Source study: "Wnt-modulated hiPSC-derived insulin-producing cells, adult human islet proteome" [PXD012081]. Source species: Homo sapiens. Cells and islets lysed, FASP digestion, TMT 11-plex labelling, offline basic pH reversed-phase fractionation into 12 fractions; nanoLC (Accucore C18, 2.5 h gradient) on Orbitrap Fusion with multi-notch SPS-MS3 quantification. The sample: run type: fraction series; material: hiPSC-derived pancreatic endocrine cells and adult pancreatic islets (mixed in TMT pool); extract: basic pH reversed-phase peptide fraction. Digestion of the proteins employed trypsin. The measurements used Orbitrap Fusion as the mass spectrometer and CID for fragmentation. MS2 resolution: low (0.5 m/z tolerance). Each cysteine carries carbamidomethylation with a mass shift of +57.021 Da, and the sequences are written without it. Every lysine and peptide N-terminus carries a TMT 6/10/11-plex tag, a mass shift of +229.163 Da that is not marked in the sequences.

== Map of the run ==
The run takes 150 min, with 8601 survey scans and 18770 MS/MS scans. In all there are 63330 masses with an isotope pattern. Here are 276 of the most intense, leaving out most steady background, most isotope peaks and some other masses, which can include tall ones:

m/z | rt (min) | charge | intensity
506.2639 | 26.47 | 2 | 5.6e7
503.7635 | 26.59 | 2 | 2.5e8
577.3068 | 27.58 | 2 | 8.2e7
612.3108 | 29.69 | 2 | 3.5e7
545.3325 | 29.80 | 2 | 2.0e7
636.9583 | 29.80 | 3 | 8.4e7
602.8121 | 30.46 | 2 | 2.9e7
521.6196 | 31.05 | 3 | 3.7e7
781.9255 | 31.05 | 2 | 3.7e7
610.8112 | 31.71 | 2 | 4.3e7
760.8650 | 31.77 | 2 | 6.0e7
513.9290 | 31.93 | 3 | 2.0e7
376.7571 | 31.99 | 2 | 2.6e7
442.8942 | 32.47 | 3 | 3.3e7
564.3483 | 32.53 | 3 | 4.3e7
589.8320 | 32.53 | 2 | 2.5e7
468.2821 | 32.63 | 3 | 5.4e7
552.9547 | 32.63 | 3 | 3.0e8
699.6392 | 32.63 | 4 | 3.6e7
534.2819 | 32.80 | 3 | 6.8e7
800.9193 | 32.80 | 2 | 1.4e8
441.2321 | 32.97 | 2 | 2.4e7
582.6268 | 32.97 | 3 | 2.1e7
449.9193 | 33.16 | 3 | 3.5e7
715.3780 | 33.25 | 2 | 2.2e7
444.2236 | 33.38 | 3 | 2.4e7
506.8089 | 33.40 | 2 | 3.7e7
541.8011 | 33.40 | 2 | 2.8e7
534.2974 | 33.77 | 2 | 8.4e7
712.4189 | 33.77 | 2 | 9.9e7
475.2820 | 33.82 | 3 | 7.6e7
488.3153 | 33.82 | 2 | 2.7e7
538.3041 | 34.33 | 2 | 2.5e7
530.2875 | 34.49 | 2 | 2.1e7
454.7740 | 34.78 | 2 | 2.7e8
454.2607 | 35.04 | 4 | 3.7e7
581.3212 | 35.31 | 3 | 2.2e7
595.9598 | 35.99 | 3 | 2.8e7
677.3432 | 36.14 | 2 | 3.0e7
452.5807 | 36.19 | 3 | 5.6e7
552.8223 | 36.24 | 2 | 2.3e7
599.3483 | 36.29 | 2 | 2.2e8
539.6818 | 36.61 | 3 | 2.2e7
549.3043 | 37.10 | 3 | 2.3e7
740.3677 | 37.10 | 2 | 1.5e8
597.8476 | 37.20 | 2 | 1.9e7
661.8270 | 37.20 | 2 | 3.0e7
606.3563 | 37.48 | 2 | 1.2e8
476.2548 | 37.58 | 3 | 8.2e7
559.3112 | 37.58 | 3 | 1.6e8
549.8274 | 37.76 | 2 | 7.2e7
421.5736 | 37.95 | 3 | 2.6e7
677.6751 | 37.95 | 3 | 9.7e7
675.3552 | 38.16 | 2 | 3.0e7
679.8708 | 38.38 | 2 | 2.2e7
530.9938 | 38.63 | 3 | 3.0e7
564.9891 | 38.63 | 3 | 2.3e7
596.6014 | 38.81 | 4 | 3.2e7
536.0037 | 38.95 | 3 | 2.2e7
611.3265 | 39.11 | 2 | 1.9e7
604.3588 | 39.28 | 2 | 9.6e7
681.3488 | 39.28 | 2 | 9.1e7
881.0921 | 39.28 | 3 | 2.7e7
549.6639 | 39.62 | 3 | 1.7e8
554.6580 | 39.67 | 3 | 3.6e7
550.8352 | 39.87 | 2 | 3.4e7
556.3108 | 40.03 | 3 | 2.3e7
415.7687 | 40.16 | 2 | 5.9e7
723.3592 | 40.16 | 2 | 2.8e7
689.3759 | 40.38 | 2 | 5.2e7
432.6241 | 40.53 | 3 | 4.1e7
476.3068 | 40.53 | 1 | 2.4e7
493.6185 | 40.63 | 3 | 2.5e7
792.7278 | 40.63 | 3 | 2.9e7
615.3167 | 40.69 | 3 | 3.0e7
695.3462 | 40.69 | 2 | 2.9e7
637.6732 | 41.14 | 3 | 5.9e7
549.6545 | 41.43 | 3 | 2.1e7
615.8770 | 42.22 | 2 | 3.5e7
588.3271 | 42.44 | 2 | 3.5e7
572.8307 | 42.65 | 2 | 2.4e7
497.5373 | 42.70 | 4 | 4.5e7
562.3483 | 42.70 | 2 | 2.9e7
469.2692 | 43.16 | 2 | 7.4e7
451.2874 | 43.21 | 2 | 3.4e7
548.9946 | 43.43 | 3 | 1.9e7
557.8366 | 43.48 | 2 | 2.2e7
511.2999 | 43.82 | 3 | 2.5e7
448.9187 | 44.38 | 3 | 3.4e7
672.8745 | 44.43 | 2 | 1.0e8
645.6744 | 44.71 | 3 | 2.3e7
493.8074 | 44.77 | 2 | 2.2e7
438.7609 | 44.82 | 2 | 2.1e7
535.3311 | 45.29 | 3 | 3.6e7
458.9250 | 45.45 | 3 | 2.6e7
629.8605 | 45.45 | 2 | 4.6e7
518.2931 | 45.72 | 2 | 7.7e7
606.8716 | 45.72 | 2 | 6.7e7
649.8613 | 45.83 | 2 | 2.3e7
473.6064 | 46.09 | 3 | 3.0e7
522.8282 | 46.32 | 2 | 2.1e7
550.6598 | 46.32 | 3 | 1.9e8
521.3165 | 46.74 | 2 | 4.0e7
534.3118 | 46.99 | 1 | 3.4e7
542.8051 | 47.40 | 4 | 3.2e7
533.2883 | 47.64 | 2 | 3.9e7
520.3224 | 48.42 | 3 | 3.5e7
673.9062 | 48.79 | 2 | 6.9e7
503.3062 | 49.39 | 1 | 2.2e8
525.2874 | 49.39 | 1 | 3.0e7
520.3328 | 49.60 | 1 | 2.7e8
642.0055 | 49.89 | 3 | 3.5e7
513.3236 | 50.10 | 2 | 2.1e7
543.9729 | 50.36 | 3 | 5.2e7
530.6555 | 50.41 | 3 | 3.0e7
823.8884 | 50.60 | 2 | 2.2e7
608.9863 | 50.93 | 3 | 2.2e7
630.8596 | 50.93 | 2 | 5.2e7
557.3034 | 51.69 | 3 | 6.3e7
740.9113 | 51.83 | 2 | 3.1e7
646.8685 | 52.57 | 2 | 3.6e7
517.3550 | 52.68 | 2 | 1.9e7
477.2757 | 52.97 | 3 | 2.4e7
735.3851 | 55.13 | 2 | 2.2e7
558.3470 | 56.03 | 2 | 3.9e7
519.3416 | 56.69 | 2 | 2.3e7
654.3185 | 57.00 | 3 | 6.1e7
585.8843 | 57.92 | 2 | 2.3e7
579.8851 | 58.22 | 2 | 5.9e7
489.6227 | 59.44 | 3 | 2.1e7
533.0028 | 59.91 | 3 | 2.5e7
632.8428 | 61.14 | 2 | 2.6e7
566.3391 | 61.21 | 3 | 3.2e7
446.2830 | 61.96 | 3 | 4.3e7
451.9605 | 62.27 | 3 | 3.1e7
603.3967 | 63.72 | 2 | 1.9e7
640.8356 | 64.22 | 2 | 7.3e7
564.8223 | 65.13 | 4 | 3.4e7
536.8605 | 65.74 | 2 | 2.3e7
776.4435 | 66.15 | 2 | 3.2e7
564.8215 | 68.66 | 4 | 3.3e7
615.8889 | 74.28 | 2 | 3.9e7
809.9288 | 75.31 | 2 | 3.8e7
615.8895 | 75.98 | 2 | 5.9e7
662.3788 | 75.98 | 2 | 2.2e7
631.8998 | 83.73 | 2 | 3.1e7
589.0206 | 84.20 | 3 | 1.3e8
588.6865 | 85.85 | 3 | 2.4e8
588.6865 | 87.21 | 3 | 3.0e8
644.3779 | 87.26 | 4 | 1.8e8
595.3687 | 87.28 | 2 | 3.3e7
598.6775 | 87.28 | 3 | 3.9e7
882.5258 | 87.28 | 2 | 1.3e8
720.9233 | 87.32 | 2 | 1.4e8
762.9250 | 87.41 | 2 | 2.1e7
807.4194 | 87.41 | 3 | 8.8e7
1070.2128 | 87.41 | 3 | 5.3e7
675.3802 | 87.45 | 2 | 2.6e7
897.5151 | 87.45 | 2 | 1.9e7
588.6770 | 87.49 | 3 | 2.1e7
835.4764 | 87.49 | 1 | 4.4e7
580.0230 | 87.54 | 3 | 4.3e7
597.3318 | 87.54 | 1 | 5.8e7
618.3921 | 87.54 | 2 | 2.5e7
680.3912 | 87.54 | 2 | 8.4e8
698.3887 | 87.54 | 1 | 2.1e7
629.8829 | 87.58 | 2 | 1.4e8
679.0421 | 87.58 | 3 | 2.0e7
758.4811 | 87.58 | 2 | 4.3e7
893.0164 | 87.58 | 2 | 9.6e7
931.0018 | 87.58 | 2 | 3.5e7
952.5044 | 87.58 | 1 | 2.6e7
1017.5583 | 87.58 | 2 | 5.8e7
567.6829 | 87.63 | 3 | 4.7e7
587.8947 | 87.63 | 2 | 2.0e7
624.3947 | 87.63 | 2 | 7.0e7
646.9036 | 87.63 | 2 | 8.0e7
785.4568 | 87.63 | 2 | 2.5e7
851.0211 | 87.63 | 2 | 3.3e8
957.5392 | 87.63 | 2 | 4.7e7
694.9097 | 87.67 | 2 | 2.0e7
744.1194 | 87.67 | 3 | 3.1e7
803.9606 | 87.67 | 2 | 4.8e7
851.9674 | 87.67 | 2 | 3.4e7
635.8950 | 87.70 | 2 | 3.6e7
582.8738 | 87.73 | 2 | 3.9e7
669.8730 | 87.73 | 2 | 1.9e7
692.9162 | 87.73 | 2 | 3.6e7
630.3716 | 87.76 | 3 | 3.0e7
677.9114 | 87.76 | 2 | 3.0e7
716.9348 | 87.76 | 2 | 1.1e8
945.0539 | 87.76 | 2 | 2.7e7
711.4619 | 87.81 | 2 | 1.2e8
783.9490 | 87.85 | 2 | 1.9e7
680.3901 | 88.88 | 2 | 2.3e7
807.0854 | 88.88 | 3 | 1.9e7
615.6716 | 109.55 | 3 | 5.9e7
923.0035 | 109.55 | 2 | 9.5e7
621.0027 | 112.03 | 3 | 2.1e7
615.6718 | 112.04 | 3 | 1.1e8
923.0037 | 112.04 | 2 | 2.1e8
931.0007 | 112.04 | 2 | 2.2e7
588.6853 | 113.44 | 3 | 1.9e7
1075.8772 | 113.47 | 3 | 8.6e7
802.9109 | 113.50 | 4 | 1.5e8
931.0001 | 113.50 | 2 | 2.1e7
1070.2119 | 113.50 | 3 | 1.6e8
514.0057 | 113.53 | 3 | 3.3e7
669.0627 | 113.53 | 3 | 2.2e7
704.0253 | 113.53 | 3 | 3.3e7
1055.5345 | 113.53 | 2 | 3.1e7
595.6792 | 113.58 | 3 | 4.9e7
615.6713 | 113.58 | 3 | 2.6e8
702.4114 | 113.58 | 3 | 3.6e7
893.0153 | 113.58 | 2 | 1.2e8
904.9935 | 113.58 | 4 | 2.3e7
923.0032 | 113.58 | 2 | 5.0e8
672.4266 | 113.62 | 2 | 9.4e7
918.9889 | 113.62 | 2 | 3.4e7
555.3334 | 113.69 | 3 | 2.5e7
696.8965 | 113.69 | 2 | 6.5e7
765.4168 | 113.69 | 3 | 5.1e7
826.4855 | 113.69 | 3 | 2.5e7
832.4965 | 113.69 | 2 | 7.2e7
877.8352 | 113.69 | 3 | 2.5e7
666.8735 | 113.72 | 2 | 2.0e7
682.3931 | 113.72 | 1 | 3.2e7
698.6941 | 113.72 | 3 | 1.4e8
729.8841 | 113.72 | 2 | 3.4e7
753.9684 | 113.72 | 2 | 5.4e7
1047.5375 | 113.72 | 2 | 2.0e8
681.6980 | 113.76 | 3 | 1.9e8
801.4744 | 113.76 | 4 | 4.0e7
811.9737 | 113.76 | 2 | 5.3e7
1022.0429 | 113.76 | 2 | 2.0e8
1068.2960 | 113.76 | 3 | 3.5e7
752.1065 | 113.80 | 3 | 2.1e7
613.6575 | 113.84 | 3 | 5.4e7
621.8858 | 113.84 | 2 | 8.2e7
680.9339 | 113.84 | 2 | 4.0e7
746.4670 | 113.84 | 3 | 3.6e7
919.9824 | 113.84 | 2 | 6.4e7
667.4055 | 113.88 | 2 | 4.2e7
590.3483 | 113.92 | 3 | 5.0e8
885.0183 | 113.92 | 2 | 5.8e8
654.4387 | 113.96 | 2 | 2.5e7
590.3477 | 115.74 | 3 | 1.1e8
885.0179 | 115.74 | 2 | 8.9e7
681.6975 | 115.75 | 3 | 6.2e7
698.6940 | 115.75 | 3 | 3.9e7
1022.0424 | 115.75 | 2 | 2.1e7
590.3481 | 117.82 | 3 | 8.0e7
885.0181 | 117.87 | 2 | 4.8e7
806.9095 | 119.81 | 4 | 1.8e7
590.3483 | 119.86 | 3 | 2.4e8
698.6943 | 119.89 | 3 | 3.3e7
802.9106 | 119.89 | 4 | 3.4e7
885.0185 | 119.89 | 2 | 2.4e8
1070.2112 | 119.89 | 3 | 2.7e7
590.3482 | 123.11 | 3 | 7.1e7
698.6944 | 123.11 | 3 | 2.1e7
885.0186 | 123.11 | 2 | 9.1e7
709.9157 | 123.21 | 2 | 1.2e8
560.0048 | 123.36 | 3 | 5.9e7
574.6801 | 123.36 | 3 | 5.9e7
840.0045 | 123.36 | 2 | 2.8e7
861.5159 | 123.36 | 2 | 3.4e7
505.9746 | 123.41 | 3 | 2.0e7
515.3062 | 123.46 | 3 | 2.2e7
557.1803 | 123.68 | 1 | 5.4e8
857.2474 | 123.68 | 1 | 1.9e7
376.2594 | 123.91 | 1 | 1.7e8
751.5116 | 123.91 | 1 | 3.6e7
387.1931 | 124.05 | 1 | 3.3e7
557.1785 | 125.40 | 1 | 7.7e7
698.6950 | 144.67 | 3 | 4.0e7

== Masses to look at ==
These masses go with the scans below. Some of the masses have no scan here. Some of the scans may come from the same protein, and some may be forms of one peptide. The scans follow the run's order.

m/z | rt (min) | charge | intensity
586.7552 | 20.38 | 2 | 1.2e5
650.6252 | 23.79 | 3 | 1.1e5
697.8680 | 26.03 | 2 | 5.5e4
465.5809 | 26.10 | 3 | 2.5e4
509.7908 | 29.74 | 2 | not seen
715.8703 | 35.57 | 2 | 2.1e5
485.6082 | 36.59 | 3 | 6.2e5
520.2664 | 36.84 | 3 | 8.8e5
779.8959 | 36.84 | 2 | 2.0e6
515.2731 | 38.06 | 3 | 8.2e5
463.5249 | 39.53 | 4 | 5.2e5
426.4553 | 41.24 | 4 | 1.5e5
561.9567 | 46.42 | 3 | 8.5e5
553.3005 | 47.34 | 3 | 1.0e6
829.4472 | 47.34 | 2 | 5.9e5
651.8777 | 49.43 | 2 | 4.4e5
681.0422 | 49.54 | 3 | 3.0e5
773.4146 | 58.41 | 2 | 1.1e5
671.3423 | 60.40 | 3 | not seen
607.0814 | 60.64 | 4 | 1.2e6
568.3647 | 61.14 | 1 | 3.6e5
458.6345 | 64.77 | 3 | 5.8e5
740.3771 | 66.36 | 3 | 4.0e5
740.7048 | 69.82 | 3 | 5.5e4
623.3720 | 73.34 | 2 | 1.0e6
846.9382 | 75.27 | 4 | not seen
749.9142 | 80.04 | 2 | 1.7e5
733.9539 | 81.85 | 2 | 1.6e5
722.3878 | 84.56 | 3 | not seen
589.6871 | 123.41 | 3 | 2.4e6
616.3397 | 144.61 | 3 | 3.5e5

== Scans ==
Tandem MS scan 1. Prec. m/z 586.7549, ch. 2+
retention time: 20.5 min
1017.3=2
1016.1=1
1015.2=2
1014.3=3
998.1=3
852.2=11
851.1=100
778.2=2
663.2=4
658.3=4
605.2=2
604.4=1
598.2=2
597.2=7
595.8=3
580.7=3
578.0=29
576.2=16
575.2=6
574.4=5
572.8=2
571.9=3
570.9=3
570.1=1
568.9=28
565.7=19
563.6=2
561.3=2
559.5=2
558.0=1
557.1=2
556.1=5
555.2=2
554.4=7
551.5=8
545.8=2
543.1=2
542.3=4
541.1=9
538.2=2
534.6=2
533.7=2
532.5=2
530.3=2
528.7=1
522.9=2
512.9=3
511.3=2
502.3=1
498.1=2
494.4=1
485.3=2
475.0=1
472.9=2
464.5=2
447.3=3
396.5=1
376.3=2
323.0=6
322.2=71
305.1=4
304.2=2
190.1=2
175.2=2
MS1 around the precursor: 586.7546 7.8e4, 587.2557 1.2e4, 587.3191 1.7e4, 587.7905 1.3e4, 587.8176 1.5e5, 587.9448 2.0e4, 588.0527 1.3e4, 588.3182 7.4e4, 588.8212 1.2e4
Peak annotations: nothing assigned
Likeliest peptide: no peptide assigned

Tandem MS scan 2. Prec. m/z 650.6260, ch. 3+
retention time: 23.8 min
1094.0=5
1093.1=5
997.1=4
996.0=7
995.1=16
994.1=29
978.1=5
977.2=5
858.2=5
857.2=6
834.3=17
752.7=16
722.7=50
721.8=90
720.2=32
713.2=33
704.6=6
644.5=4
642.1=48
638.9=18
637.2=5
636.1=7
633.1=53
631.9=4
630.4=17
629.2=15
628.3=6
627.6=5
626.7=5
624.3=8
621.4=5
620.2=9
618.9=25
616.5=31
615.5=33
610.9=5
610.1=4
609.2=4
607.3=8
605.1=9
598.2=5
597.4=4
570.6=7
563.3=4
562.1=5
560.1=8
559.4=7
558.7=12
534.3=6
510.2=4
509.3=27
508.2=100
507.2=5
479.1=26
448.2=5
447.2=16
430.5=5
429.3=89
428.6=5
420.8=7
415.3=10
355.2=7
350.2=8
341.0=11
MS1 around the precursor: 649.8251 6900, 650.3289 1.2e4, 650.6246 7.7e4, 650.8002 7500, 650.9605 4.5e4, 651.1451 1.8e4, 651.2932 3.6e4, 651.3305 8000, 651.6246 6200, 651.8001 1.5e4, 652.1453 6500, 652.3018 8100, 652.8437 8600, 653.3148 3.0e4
Peak annotations: 447.2: y4+, 562.1: y5+, 834.3: y8+, 721.8: y13++, 508.2: b2+, 605.1: b3+, 429.3: b5++, 479.1: b6++, 558.7: b7++, 752.7: b11++, 615.5: y11++ or b8++, 720.2: y7+ or b4+, 448.2: y4+ isotope, 509.3: b2+ isotope
Likeliest peptide: YDPDHVCNASDNTGR, 0.99
From: Protein adenylyltransferase SelO, mitochondrial (SELENOO, Q9BVL4)

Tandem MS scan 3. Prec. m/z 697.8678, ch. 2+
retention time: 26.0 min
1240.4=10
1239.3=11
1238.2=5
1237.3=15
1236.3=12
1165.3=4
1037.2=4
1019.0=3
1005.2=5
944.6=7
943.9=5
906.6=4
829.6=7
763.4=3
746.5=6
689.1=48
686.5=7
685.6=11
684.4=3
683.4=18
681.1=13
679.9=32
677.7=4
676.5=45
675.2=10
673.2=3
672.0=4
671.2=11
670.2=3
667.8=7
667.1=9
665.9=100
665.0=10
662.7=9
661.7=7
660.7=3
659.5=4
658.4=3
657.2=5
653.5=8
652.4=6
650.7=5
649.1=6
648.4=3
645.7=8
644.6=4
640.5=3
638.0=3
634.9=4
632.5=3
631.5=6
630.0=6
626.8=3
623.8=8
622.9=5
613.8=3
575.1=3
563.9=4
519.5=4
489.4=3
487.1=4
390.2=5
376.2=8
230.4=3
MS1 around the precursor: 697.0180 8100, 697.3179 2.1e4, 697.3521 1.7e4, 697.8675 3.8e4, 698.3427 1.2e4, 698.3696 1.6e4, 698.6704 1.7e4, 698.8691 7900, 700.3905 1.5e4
Peak annotations: 376.2: y1+, 489.4: y2+, 763.4: y4+, 390.2: b1+, 487.1: b2-NH3+, 689.1: precursor-H2O++
Likeliest peptide: CNQNCLK, 0.90
From: Transcription factor COE3 (EBF3, Q9H4W6) (or a close relative)

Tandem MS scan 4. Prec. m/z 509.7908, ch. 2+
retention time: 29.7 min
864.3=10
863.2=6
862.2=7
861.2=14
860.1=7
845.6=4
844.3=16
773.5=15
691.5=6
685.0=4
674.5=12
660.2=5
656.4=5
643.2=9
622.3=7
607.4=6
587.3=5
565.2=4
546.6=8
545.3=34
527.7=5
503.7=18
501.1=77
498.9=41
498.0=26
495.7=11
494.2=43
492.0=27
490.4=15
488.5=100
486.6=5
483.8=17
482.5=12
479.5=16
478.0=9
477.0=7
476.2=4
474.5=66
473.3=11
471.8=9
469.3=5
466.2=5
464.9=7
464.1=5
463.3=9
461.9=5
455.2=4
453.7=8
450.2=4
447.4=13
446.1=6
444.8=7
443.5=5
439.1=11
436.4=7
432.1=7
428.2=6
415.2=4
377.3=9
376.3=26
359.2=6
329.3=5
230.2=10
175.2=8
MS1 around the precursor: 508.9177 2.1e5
Peak annotations: 175.2: y1+, 545.3: y5+, 359.2: b1+, 474.5: b2+, 587.3: b3+, 674.5: b4+, 773.5: b5+, 415.2: y4-NH3+, 656.4: b4-H2O+, 446.1: a2+, 501.1: precursor-H2O++
Likeliest peptide: EDLSVAR, 0.98
From: Exportin-6 (XPO6, Q96QU8)

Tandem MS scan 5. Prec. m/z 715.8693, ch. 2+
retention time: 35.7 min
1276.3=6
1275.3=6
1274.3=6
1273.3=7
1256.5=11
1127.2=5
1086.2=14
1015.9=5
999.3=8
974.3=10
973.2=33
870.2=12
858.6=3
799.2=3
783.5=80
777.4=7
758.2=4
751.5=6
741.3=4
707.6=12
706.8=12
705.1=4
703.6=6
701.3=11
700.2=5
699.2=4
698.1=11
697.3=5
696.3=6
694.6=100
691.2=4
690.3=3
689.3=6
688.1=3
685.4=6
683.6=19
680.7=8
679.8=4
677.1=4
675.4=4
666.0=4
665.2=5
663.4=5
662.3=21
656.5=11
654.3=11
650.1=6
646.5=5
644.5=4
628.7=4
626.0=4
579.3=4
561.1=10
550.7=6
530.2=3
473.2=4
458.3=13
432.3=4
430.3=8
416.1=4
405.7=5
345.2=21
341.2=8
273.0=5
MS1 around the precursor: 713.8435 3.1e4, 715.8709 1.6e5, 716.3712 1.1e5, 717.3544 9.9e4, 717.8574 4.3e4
Peak annotations: 432.3: y3+, 561.1: y4+, 973.2: y8+, 1086.2: y9+, 345.2: b1+, 458.3: b2+, 654.3: b4+, 741.3: b5+, 870.2: b6+, 1256.5: b9+, 430.3: a2+, 706.8: precursor-H2O++, 974.3: y8+ isotope
Likeliest peptide: DLPVSEQ(deam)QER, 0.90; DLPVSEQQ(deam)ER, 0.05
These differ only in where the modification sits.
From: 26S proteasome non-ATPase regulatory subunit 13 (PSMD13, Q9UNM6)

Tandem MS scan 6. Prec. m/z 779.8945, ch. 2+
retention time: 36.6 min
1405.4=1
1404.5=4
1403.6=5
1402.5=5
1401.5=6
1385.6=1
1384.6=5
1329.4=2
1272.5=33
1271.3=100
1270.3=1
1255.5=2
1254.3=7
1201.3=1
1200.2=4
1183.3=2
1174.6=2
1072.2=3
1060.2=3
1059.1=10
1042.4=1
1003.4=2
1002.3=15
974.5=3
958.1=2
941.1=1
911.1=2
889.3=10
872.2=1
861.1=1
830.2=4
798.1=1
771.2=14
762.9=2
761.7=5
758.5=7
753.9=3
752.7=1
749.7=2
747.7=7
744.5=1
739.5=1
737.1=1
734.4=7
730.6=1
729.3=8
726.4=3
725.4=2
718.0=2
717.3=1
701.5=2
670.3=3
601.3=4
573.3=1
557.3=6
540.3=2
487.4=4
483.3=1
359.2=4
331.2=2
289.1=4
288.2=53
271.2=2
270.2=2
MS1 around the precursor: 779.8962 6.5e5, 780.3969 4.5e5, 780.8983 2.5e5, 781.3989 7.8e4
Peak annotations: 288.2: y2+, 557.3: y5+, 670.3: y6+, 830.2: y7+, 359.2: b1+, 487.4: b2+, 601.3: b3+, 729.3: b4+, 889.3: b5+, 1002.3: b6+, 1059.1: b7+, 1271.3: b9+, 1384.6: b10+, 271.2: y2-NH3+, 540.3: y5-NH3+, 974.5: a6+, 1003.4: b6+ isotope, 1060.2: b7+ isotope, 1385.6: b10+ isotope
Likeliest peptide: EQNQCLGPDIR, 0.99
From: Protein NDNF (NDNF, Q8TB73)

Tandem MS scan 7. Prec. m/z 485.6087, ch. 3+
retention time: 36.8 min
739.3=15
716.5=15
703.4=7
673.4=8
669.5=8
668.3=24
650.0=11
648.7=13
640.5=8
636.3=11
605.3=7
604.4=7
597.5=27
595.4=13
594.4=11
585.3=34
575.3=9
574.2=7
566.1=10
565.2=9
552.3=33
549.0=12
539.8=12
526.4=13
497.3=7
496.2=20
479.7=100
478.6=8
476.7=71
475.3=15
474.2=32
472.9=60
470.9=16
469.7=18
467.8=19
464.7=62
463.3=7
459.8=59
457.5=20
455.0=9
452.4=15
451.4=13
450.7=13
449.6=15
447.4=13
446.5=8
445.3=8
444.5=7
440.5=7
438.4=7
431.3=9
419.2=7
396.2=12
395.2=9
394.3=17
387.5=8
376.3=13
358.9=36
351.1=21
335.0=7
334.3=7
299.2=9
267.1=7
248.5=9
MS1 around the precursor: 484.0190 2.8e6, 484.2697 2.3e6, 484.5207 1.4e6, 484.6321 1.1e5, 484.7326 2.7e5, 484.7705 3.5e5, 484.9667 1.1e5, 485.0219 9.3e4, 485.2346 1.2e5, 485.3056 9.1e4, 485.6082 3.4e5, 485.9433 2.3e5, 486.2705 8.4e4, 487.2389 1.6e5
Peak annotations: 496.2: y4+, 597.5: y5+, 299.2: y5++, 668.3: y6+, 739.3: y7+, 585.3: b3+, 394.3: b5++, 549.0: b8++, 358.9: b4++ or y3+, 479.7: precursor-H2O+++, 497.3: y4+ isotope
Likeliest peptide: QVQMAATHIAR, 0.99
From: Transcription initiation factor IIB (GTF2B, Q00403)

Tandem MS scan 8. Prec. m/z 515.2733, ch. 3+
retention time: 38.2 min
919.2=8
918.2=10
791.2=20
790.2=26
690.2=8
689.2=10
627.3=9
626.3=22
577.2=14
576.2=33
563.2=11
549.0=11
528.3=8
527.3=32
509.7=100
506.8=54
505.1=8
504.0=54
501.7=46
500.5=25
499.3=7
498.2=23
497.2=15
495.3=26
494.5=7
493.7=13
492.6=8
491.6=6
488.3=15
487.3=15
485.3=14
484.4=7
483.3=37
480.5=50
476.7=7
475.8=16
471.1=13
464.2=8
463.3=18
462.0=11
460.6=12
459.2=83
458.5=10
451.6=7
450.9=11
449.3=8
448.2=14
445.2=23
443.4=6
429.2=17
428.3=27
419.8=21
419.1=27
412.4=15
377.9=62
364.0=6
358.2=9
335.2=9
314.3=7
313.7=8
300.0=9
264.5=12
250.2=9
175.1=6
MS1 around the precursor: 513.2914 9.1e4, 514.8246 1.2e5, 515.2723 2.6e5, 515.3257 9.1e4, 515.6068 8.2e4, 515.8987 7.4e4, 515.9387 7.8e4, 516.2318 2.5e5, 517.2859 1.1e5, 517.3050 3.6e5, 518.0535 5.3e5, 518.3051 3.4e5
Peak annotations: 175.1: y1+, 335.2: y2+, 448.2: y3+, 576.2: y4+, 689.2: y5+, 790.2: y6+, 527.3: b2+, 626.3: b3+, 313.7: b3++, 377.9: b4++, 428.3: b5++, 549.0: b7++, 475.8: b6-H2O++, 528.3: b2+ isotope, 577.2: y4+ isotope, 627.3: b3+ isotope
Likeliest peptide: CHVQTIQLCR, 0.99
From: Pescadillo homolog (PES1, O00541)

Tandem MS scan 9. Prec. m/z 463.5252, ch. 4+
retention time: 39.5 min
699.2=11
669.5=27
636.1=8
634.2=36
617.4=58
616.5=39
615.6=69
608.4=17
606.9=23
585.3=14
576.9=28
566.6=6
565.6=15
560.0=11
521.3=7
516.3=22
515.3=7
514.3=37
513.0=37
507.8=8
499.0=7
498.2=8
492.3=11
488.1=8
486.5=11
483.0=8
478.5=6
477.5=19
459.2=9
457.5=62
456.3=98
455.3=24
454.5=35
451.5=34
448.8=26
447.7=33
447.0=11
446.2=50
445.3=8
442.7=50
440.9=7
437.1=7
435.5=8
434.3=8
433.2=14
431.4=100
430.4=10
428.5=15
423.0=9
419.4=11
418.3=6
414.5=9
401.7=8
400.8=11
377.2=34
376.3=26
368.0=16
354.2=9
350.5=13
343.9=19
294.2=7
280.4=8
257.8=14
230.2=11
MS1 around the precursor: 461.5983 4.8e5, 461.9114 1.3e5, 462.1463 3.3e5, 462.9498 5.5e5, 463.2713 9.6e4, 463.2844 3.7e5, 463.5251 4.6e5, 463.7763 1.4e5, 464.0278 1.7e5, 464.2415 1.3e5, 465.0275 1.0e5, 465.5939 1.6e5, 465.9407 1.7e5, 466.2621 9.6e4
Peak annotations: 377.2: y3+, 514.3: y4+, 585.3: y5+, 699.2: y6+, 350.5: y6++, 414.5: y7++, 343.9: b2++, 456.3: b4++, 513.0: b5++, 576.9: b6++, 634.2: b7++, 669.5: b8++ or b2-NH3+, 459.2: precursor-H2O++++, 515.3: y4+ isotope
Likeliest peptide: VKPQLQNAHAMR, 0.99
From: Pogo transposable element with KRAB domain (POGK, Q9P215)

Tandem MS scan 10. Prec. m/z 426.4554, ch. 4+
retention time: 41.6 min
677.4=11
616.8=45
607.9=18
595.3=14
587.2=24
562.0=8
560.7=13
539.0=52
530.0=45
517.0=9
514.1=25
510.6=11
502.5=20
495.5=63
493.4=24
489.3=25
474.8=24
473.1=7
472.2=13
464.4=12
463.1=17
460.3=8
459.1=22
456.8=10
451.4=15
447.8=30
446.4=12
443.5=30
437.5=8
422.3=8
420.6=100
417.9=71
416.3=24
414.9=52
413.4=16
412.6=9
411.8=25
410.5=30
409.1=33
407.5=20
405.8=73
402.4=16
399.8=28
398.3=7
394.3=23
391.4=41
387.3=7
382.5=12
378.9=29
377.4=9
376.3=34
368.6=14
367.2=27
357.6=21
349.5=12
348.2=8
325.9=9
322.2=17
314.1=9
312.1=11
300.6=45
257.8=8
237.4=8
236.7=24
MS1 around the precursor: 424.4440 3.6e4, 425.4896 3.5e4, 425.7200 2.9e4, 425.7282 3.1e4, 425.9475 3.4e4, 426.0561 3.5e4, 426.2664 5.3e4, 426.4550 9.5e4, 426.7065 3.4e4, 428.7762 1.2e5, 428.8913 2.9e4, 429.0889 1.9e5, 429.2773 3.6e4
Peak annotations: 312.1: y2+, 472.2: y3+, 587.2: y4+, 394.3: y6++, 539.0: y8++, 595.3: y9++, 367.2: b1+, 514.1: b2+, 378.9: b4++, 502.5: b6++, 616.8: b8++
Likeliest peptide: HFIECSLDCHR, 0.99
From: Transcription initiation factor TFIID subunit 5 (TAF5, Q15542)

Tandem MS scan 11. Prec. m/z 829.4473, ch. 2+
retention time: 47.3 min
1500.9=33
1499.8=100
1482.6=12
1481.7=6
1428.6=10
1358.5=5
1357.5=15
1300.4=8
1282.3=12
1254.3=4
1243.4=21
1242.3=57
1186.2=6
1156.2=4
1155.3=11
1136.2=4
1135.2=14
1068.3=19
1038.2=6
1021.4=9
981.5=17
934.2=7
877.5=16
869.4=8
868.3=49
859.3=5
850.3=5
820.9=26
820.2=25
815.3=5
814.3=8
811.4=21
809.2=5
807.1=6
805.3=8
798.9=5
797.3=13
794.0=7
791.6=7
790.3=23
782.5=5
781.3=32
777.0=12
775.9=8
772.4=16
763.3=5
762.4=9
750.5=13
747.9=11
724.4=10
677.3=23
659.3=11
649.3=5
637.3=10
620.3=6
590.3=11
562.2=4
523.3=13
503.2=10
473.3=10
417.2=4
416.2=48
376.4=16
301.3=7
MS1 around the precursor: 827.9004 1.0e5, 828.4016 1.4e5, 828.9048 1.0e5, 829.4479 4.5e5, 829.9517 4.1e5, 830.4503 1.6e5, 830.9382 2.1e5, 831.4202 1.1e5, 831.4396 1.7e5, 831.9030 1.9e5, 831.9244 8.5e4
Peak annotations: 376.4: y1+, 523.3: y2+, 637.3: y3+, 724.4: y4+, 781.3: y5+, 868.3: y6+, 981.5: y7+, 1068.3: y8+, 1155.3: y9+, 1242.3: y10+, 1357.5: y11+, 301.3: b1+, 416.2: b2+, 503.2: b3+, 590.3: b4+, 677.3: b5+, 790.3: b6+, 877.5: b7+, 934.2: b8+, 1021.4: b9+, 1282.3: b11+, 620.3: y3-NH3+, 850.3: y6-H2O+, 659.3: b5-H2O+, 772.4: b6-H2O+, 859.3: b7-H2O+, 562.2: a4+, 649.3: a5+, 820.2: precursor-H2O++, 417.2: b2+ isotope, 782.5: y5+ isotope, 869.4: y6+ isotope, 1156.2: y9+ isotope, 1243.4: y10+ isotope, 1358.5: y11+ isotope
Likeliest peptide: ADSSSISGSNFK, 0.99
From: Pancreatic triacylglycerol lipase (PNLIP, P16233)

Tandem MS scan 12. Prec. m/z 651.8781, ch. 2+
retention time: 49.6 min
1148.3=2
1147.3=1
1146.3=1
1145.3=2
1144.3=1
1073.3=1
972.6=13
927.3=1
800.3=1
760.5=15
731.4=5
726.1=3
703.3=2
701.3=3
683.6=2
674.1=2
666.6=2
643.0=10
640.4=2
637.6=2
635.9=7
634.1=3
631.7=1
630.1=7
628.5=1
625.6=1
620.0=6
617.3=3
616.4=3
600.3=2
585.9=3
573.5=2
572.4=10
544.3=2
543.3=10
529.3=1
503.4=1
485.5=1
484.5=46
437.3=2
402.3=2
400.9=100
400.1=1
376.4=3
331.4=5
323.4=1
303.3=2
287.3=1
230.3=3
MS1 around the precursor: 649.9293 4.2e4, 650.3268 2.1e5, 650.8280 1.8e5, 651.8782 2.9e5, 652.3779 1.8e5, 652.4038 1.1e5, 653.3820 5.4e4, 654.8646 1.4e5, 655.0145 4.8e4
Peak annotations: 376.4: y1+, 572.4: y3+, 760.5: y5+, 972.6: y7+, 331.4: b1+, 543.3: b3+, 600.3: b4+, 731.4: b5+, 643.0: precursor-H2O++, 544.3: b3+ isotope, 573.5: y3+ isotope
Likeliest peptide: TPDGMPVK, 0.95
From: RNA-binding protein 6 (RBM6, P78332)

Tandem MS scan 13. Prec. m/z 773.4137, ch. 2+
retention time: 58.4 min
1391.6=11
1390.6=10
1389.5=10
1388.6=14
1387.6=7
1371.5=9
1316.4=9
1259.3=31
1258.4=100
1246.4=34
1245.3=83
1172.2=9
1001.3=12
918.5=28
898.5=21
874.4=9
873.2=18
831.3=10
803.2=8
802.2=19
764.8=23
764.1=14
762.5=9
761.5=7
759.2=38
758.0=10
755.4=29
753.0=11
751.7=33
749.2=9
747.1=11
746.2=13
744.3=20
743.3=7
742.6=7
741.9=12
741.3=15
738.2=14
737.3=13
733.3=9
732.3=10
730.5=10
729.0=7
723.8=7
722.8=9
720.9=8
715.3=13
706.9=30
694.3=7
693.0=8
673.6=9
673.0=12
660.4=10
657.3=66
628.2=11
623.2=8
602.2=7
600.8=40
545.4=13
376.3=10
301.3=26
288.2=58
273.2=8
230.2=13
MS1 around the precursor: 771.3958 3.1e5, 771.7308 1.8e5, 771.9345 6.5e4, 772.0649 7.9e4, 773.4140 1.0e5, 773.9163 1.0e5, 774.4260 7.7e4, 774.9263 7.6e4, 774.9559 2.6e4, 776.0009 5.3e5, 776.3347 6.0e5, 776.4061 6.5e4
Peak annotations: 288.2: y2+, 628.2: y5+, 715.3: y6+, 802.2: y7+, 873.2: y8+, 1001.3: y9+, 1245.3: y11+, 623.2: y11++, 301.3: b1+, 545.4: b3+, 744.3: b5+, 831.3: b6+, 918.5: b7+, 1258.4: b10+, 1371.5: b11+, 273.2: a1+, 764.1: precursor-H2O++, 803.2: y7+ isotope, 1246.4: y11+ isotope, 1259.3: b10+ isotope
Likeliest peptide: APFQASSPQDLR, 0.99
From: Serine/threonine-protein kinase ULK1 (ULK1, O75385)

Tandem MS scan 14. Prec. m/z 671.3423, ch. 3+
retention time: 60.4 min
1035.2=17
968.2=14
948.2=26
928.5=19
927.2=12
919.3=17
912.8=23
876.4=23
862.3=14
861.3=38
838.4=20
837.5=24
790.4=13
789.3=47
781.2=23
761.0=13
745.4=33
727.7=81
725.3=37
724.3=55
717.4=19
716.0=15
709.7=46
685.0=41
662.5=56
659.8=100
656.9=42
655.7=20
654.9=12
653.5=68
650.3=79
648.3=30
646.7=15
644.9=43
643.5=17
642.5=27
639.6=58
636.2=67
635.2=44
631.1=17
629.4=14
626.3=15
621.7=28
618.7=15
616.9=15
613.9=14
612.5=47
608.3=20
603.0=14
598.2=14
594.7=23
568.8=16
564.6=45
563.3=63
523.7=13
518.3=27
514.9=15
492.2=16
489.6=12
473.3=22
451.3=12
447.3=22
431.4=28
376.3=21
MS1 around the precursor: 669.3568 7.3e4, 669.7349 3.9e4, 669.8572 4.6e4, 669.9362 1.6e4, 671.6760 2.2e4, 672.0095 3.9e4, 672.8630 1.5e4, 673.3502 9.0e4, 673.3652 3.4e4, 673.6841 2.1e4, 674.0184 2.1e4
Peak annotations: 451.3: y3+, 724.3: y5+, 861.3: y6+, 948.2: y7+, 518.3: y8++, 568.8: y9++, 612.5: y10++, 761.0: y13++, 492.2: b2+, 563.3: b3+, 789.3: b5+, 876.4: b6+, 644.9: b10++, 781.2: b12++, 919.3: b14++, 790.4: b5+ isotope, 862.3: y6+ isotope
Likeliest peptide: YVAPESTSSHCLLYR, 0.99
From: Zinc finger BED domain-containing protein 5 (ZBED5, Q49AG3)

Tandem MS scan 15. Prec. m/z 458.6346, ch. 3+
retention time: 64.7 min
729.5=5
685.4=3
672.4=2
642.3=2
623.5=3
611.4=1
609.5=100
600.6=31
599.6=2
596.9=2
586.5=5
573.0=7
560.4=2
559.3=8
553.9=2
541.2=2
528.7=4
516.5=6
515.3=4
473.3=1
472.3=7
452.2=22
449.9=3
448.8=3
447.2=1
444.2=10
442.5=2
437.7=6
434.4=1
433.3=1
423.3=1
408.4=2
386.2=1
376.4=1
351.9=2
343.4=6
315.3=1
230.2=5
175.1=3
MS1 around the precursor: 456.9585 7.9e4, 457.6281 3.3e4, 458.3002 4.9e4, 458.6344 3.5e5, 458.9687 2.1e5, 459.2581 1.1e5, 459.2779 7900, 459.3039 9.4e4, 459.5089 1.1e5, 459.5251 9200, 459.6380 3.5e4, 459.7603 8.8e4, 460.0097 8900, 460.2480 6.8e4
Peak annotations: 175.1: y1+, 452.2: y6++, 516.5: y7++, 472.3: b2+, 559.3: b3+, 672.4: b4+, 729.5: b5+, 600.6: b7++, 515.3: y2-NH3+, 444.2: a2+, 473.3: b2+ isotope, 560.4: b3+ isotope
Likeliest peptide: IESIGLKR, 0.99
From: PRA1 family protein 2 (PRAF2, O60831)

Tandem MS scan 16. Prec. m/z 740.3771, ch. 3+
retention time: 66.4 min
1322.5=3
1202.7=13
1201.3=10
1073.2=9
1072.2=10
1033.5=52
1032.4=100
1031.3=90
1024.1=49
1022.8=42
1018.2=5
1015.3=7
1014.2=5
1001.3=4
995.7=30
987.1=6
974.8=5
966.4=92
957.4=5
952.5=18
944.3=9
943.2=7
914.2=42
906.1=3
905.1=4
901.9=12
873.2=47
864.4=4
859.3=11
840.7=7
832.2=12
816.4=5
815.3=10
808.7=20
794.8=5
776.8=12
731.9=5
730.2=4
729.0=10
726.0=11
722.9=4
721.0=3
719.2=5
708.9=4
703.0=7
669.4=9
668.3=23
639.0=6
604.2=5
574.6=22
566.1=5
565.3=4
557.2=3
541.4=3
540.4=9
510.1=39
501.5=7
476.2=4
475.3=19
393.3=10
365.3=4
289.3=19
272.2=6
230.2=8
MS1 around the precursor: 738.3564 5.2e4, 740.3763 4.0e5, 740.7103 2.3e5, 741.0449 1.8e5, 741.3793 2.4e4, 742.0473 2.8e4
Peak annotations: 289.3: y2+, 475.3: y4+, 604.2: y5+, 510.1: y7++, 574.6: y8++, 639.0: y9++, 703.0: y10++, 776.8: y11++, 840.7: y12++, 914.2: y13++, 393.3: b1+, 540.4: b2+, 668.3: b3+, 815.3: b4+, 808.7: b9++, 873.2: b10++, 901.9: b11++, 966.4: b12++, 1022.8: b13++, 272.2: y2-NH3+, 565.3: y8-H2O++, 905.1: y13-H2O++, 1014.2: b13-H2O++, 365.3: a1+, 476.2: y4+ isotope, 541.4: b2+ isotope, 669.4: b3+ isotope, 816.4: b4+ isotope
Likeliest peptide: YFQFQEEGKEGENR, 0.99
From: Actin-related protein 2/3 complex subunit 2 (ARPC2, O15144)

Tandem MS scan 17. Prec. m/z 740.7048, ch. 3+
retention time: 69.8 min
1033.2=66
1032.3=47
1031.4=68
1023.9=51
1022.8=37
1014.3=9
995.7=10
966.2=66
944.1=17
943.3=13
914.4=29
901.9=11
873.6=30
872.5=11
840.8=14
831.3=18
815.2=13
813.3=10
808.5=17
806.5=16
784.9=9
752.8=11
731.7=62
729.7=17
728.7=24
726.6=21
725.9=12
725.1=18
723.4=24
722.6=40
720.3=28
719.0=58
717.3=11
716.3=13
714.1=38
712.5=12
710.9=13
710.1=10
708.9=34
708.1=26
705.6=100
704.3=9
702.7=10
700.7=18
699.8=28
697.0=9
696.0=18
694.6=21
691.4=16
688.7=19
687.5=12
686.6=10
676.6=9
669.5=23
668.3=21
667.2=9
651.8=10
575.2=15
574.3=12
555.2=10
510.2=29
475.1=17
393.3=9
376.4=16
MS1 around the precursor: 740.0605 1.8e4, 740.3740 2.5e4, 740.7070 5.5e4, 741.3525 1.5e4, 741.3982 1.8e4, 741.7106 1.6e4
Peak annotations: 475.1: y4+, 574.3: y8++, 840.8: y12++, 914.4: y13++, 393.3: b1+, 668.3: b3+, 873.6: b10++, 901.9: b11++, 1023.9: b13++
Likeliest peptide: YFQFQ(deam)EEGKEGENR, 0.40; YFQFQEEGKEGEN(deam)R, 0.35; YFQ(deam)FQEEGKEGENR, 0.15; other, 0.10
These differ only in where the modification sits.
From: Actin-related protein 2/3 complex subunit 2 (ARPC2, O15144)

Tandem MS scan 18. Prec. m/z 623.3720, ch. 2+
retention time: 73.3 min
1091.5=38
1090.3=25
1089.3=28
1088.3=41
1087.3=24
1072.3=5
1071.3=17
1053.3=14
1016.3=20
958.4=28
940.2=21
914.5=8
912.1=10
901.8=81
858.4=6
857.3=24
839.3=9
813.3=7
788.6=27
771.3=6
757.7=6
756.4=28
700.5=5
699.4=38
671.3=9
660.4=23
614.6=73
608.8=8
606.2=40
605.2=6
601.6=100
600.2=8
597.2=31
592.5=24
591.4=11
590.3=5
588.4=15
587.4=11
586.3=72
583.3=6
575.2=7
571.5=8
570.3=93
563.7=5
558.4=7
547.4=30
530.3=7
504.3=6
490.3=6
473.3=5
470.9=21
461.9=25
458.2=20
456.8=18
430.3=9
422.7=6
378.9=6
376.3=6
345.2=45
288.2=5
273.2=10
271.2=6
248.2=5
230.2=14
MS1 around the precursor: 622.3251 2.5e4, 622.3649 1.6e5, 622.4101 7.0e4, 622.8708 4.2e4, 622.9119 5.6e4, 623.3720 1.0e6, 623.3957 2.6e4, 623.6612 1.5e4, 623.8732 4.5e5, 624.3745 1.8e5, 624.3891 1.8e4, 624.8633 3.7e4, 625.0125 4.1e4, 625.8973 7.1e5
Peak annotations: 288.2: y2+, 490.3: y4+, 547.4: y5+, 660.4: y6+, 788.6: y7+, 901.8: y8+, 345.2: b1+, 458.2: b2+, 586.3: b3+, 699.4: b4+, 756.4: b5+, 857.3: b6+, 958.4: b7+, 271.2: y2-NH3+, 473.3: y4-NH3+, 530.3: y5-NH3+, 771.3: y7-NH3+, 839.3: b6-H2O+, 430.3: a2+, 558.4: a3+, 614.6: precursor-H2O++, 587.4: b3+ isotope, 700.5: b4+ isotope, 858.4: b6+ isotope
Likeliest peptide: DLQIGTTLR, 0.99
From: Ubiquitin carboxyl-terminal hydrolase 8 (USP8, P40818)

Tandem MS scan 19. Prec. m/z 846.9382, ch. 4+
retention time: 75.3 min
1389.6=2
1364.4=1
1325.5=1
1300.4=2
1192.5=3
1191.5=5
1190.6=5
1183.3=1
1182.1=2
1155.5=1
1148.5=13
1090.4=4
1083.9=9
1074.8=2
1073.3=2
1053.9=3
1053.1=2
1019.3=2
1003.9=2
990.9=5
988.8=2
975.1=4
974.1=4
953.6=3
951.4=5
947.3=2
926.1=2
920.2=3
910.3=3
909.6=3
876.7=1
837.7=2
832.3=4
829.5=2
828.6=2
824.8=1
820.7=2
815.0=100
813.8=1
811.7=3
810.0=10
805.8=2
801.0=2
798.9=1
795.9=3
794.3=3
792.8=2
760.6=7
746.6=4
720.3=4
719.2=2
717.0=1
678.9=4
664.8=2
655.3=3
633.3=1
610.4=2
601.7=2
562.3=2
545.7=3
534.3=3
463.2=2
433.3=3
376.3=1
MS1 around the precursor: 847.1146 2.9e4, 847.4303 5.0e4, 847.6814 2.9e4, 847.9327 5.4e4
Peak annotations: nothing assigned
Likeliest peptide: none found

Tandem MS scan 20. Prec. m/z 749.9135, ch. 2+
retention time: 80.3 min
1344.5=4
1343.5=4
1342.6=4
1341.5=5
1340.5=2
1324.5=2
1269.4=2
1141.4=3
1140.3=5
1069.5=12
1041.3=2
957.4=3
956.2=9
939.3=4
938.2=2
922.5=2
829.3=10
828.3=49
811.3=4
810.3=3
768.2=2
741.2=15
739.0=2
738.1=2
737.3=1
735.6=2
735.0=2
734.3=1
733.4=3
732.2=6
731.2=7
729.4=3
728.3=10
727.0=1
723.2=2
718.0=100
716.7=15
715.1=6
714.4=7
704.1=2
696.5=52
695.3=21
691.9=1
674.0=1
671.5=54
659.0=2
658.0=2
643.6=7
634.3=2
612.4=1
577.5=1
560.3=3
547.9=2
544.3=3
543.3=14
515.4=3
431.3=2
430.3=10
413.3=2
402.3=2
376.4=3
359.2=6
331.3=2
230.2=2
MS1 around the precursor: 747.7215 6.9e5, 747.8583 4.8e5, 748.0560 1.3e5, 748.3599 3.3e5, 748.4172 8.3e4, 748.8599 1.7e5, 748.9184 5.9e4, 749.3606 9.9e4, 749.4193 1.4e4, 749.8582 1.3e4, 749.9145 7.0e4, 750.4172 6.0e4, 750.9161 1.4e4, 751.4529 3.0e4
Peak annotations: 731.2: y7+, 828.3: y8+, 956.2: y9+, 359.2: b1+, 543.3: b3+, 671.5: b4+, 768.2: b5+, 922.5: b7+, 560.3: y5-NH3+, 714.4: y7-NH3+, 810.3: y8-H2O+, 811.3: y8-NH3+, 939.3: y9-NH3+, 331.3: a1+, 402.3: a2+, 515.4: a3+, 430.3: y4+ or b2+, 1069.5: y10+ or b8+, 741.2: precursor-H2O++, 544.3: b3+ isotope, 829.3: y8+ isotope, 957.4: y9+ isotope
Likeliest peptide: EALQPPGFPSAR, 0.99
From: Importin-13 (IPO13, O94829)

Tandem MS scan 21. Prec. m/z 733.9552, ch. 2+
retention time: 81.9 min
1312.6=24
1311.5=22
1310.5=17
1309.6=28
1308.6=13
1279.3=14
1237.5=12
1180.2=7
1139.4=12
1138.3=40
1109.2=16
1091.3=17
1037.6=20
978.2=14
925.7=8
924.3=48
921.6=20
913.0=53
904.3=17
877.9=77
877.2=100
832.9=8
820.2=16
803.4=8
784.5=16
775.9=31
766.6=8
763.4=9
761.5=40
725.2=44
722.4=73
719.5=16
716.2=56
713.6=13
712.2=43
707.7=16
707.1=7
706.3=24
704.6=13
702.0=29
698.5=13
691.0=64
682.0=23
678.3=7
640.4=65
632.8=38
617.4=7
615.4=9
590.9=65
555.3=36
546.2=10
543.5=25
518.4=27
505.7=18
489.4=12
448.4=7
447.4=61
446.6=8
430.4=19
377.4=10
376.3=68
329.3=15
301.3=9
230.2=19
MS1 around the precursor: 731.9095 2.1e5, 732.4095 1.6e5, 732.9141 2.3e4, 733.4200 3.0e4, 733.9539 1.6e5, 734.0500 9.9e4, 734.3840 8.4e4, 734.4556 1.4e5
Peak annotations: 376.3: y1+, 489.4: y2+, 617.4: y3+, 704.6: y4+, 761.5: y5+, 924.3: y6+, 1037.6: y7+, 1138.3: y8+, 329.3: b1+, 430.4: b2+, 543.5: b3+, 706.3: b4+, 763.4: b5+, 301.3: a1+, 678.3: a4+, 725.2: precursor-H2O++, 377.4: y1+ isotope, 1139.4: y8+ isotope
Likeliest peptide: VTLYGSQIK, 0.99
From: Exportin-6 (XPO6, Q96QU8)

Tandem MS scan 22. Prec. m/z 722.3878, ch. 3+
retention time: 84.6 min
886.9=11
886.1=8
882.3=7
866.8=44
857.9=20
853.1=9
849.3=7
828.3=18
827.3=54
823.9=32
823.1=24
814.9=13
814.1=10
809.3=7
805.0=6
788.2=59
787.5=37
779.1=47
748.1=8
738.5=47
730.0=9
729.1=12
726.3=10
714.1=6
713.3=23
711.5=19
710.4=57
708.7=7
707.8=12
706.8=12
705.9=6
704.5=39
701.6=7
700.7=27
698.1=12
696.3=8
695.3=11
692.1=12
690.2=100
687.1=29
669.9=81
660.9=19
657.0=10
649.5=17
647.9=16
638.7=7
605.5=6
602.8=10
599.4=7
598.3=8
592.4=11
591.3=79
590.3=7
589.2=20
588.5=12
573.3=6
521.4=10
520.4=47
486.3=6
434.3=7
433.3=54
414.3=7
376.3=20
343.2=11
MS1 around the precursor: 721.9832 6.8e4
Peak annotations: 376.3: y1+, 433.3: y2+, 520.4: y3+, 591.3: y4+, 669.9: y11++, 343.2: b1+, 657.0: b11++, 738.5: b12++, 788.2: b13++, 823.9: b14++, 866.8: b15++, 573.3: y4-H2O+, 647.9: b11-H2O++, 779.1: b13-H2O++, 857.9: b15-H2O++, 434.3: y2+ isotope, 521.4: y3+ isotope, 592.4: y4+ isotope
Likeliest peptide: LPSAQTPN(deam)GTDYVASGK, 0.95
From: Protein PRRC2C (PRRC2C, Q9Y520)

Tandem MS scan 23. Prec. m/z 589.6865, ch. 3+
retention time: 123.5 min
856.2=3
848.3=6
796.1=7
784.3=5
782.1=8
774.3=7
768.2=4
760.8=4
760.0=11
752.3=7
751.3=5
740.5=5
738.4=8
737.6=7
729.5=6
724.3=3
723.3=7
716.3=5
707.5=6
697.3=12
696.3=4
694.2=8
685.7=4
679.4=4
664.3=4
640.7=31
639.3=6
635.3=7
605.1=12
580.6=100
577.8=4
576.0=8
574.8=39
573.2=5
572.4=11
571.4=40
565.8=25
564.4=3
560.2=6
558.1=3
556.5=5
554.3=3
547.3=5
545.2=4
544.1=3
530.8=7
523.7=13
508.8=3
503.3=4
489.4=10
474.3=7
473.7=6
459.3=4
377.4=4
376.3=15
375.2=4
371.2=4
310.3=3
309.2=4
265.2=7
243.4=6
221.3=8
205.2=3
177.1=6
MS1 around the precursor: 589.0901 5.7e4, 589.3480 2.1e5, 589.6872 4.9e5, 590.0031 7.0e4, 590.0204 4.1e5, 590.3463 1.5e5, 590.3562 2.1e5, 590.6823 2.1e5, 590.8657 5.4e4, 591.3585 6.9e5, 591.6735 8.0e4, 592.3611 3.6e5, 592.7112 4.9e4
Peak annotations: 376.3: y1+, 459.3: y4++, 580.6: y6++, 571.4: y6-H2O++
Likeliest peptide: FCAEIKSPK, 0.65; other, 0.35
From: Selenide, water dikinase 1 (SEPHS1, P49903), if the peptide is right

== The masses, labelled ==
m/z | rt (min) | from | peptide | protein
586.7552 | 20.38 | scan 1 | not assigned | -
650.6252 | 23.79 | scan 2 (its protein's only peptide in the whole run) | YDPDHVCNASDNTGR | SELENOO (rests on one peptide)
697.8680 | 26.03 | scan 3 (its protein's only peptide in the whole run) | CNQNCLK | EBF3 (or a close relative) (rests on one peptide)
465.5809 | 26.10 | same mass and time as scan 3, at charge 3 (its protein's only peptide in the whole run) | CNQNCLK | EBF3 (or a close relative) (rests on one peptide)
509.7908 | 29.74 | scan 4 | EDLSVAR | XPO6
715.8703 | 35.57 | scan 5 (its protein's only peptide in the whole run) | DLPVSEQ(deam)QER (site uncertain) | PSMD13 (rests on one peptide)
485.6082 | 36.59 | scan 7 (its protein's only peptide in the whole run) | QVQMAATHIAR | GTF2B (rests on one peptide)
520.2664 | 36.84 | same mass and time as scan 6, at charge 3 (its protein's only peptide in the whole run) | EQNQCLGPDIR | NDNF (rests on one peptide)
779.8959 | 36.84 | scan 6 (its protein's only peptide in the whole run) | EQNQCLGPDIR | NDNF (rests on one peptide)
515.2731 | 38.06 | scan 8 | CHVQTIQLCR | PES1
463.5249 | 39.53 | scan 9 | VKPQLQNAHAMR | POGK
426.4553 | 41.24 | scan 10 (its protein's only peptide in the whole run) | HFIECSLDCHR | TAF5 (rests on one peptide)
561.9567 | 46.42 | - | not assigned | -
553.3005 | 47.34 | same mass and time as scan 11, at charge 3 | ADSSSISGSNFK | PNLIP
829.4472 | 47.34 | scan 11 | ADSSSISGSNFK | PNLIP
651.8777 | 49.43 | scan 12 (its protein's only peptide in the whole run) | TPDGMPVK | RBM6 (rests on one peptide)
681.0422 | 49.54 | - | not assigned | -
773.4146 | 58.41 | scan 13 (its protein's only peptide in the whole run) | APFQASSPQDLR | ULK1 (rests on one peptide)
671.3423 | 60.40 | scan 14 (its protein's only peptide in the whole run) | YVAPESTSSHCLLYR | ZBED5 (rests on one peptide)
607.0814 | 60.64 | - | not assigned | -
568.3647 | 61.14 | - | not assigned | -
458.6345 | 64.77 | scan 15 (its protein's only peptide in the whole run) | IESIGLKR | PRAF2 (rests on one peptide)
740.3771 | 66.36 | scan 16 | YFQFQEEGKEGENR | ARPC2
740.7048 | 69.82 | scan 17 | YFQFQ(deam)EEGKEGENR (site uncertain) | ARPC2
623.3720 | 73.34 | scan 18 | DLQIGTTLR | USP8
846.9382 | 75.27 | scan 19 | not assigned | -
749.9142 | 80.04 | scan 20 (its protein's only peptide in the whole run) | EALQPPGFPSAR | IPO13 (rests on one peptide)
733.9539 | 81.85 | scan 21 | VTLYGSQIK | XPO6
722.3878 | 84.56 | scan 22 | LPSAQTPN(deam)GTDYVASGK | PRRC2C
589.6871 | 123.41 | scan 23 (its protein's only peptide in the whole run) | FCAEIKSPK (uncertain) | SEPHS1, if the peptide is right (rests on one peptide)
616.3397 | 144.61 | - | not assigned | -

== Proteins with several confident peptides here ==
- Scans 4 and 21: 2 peptides of Exportin-6 (XPO6, Q96QU8). These scans cover residues 162-168 and 593-601 of its 1125 residues.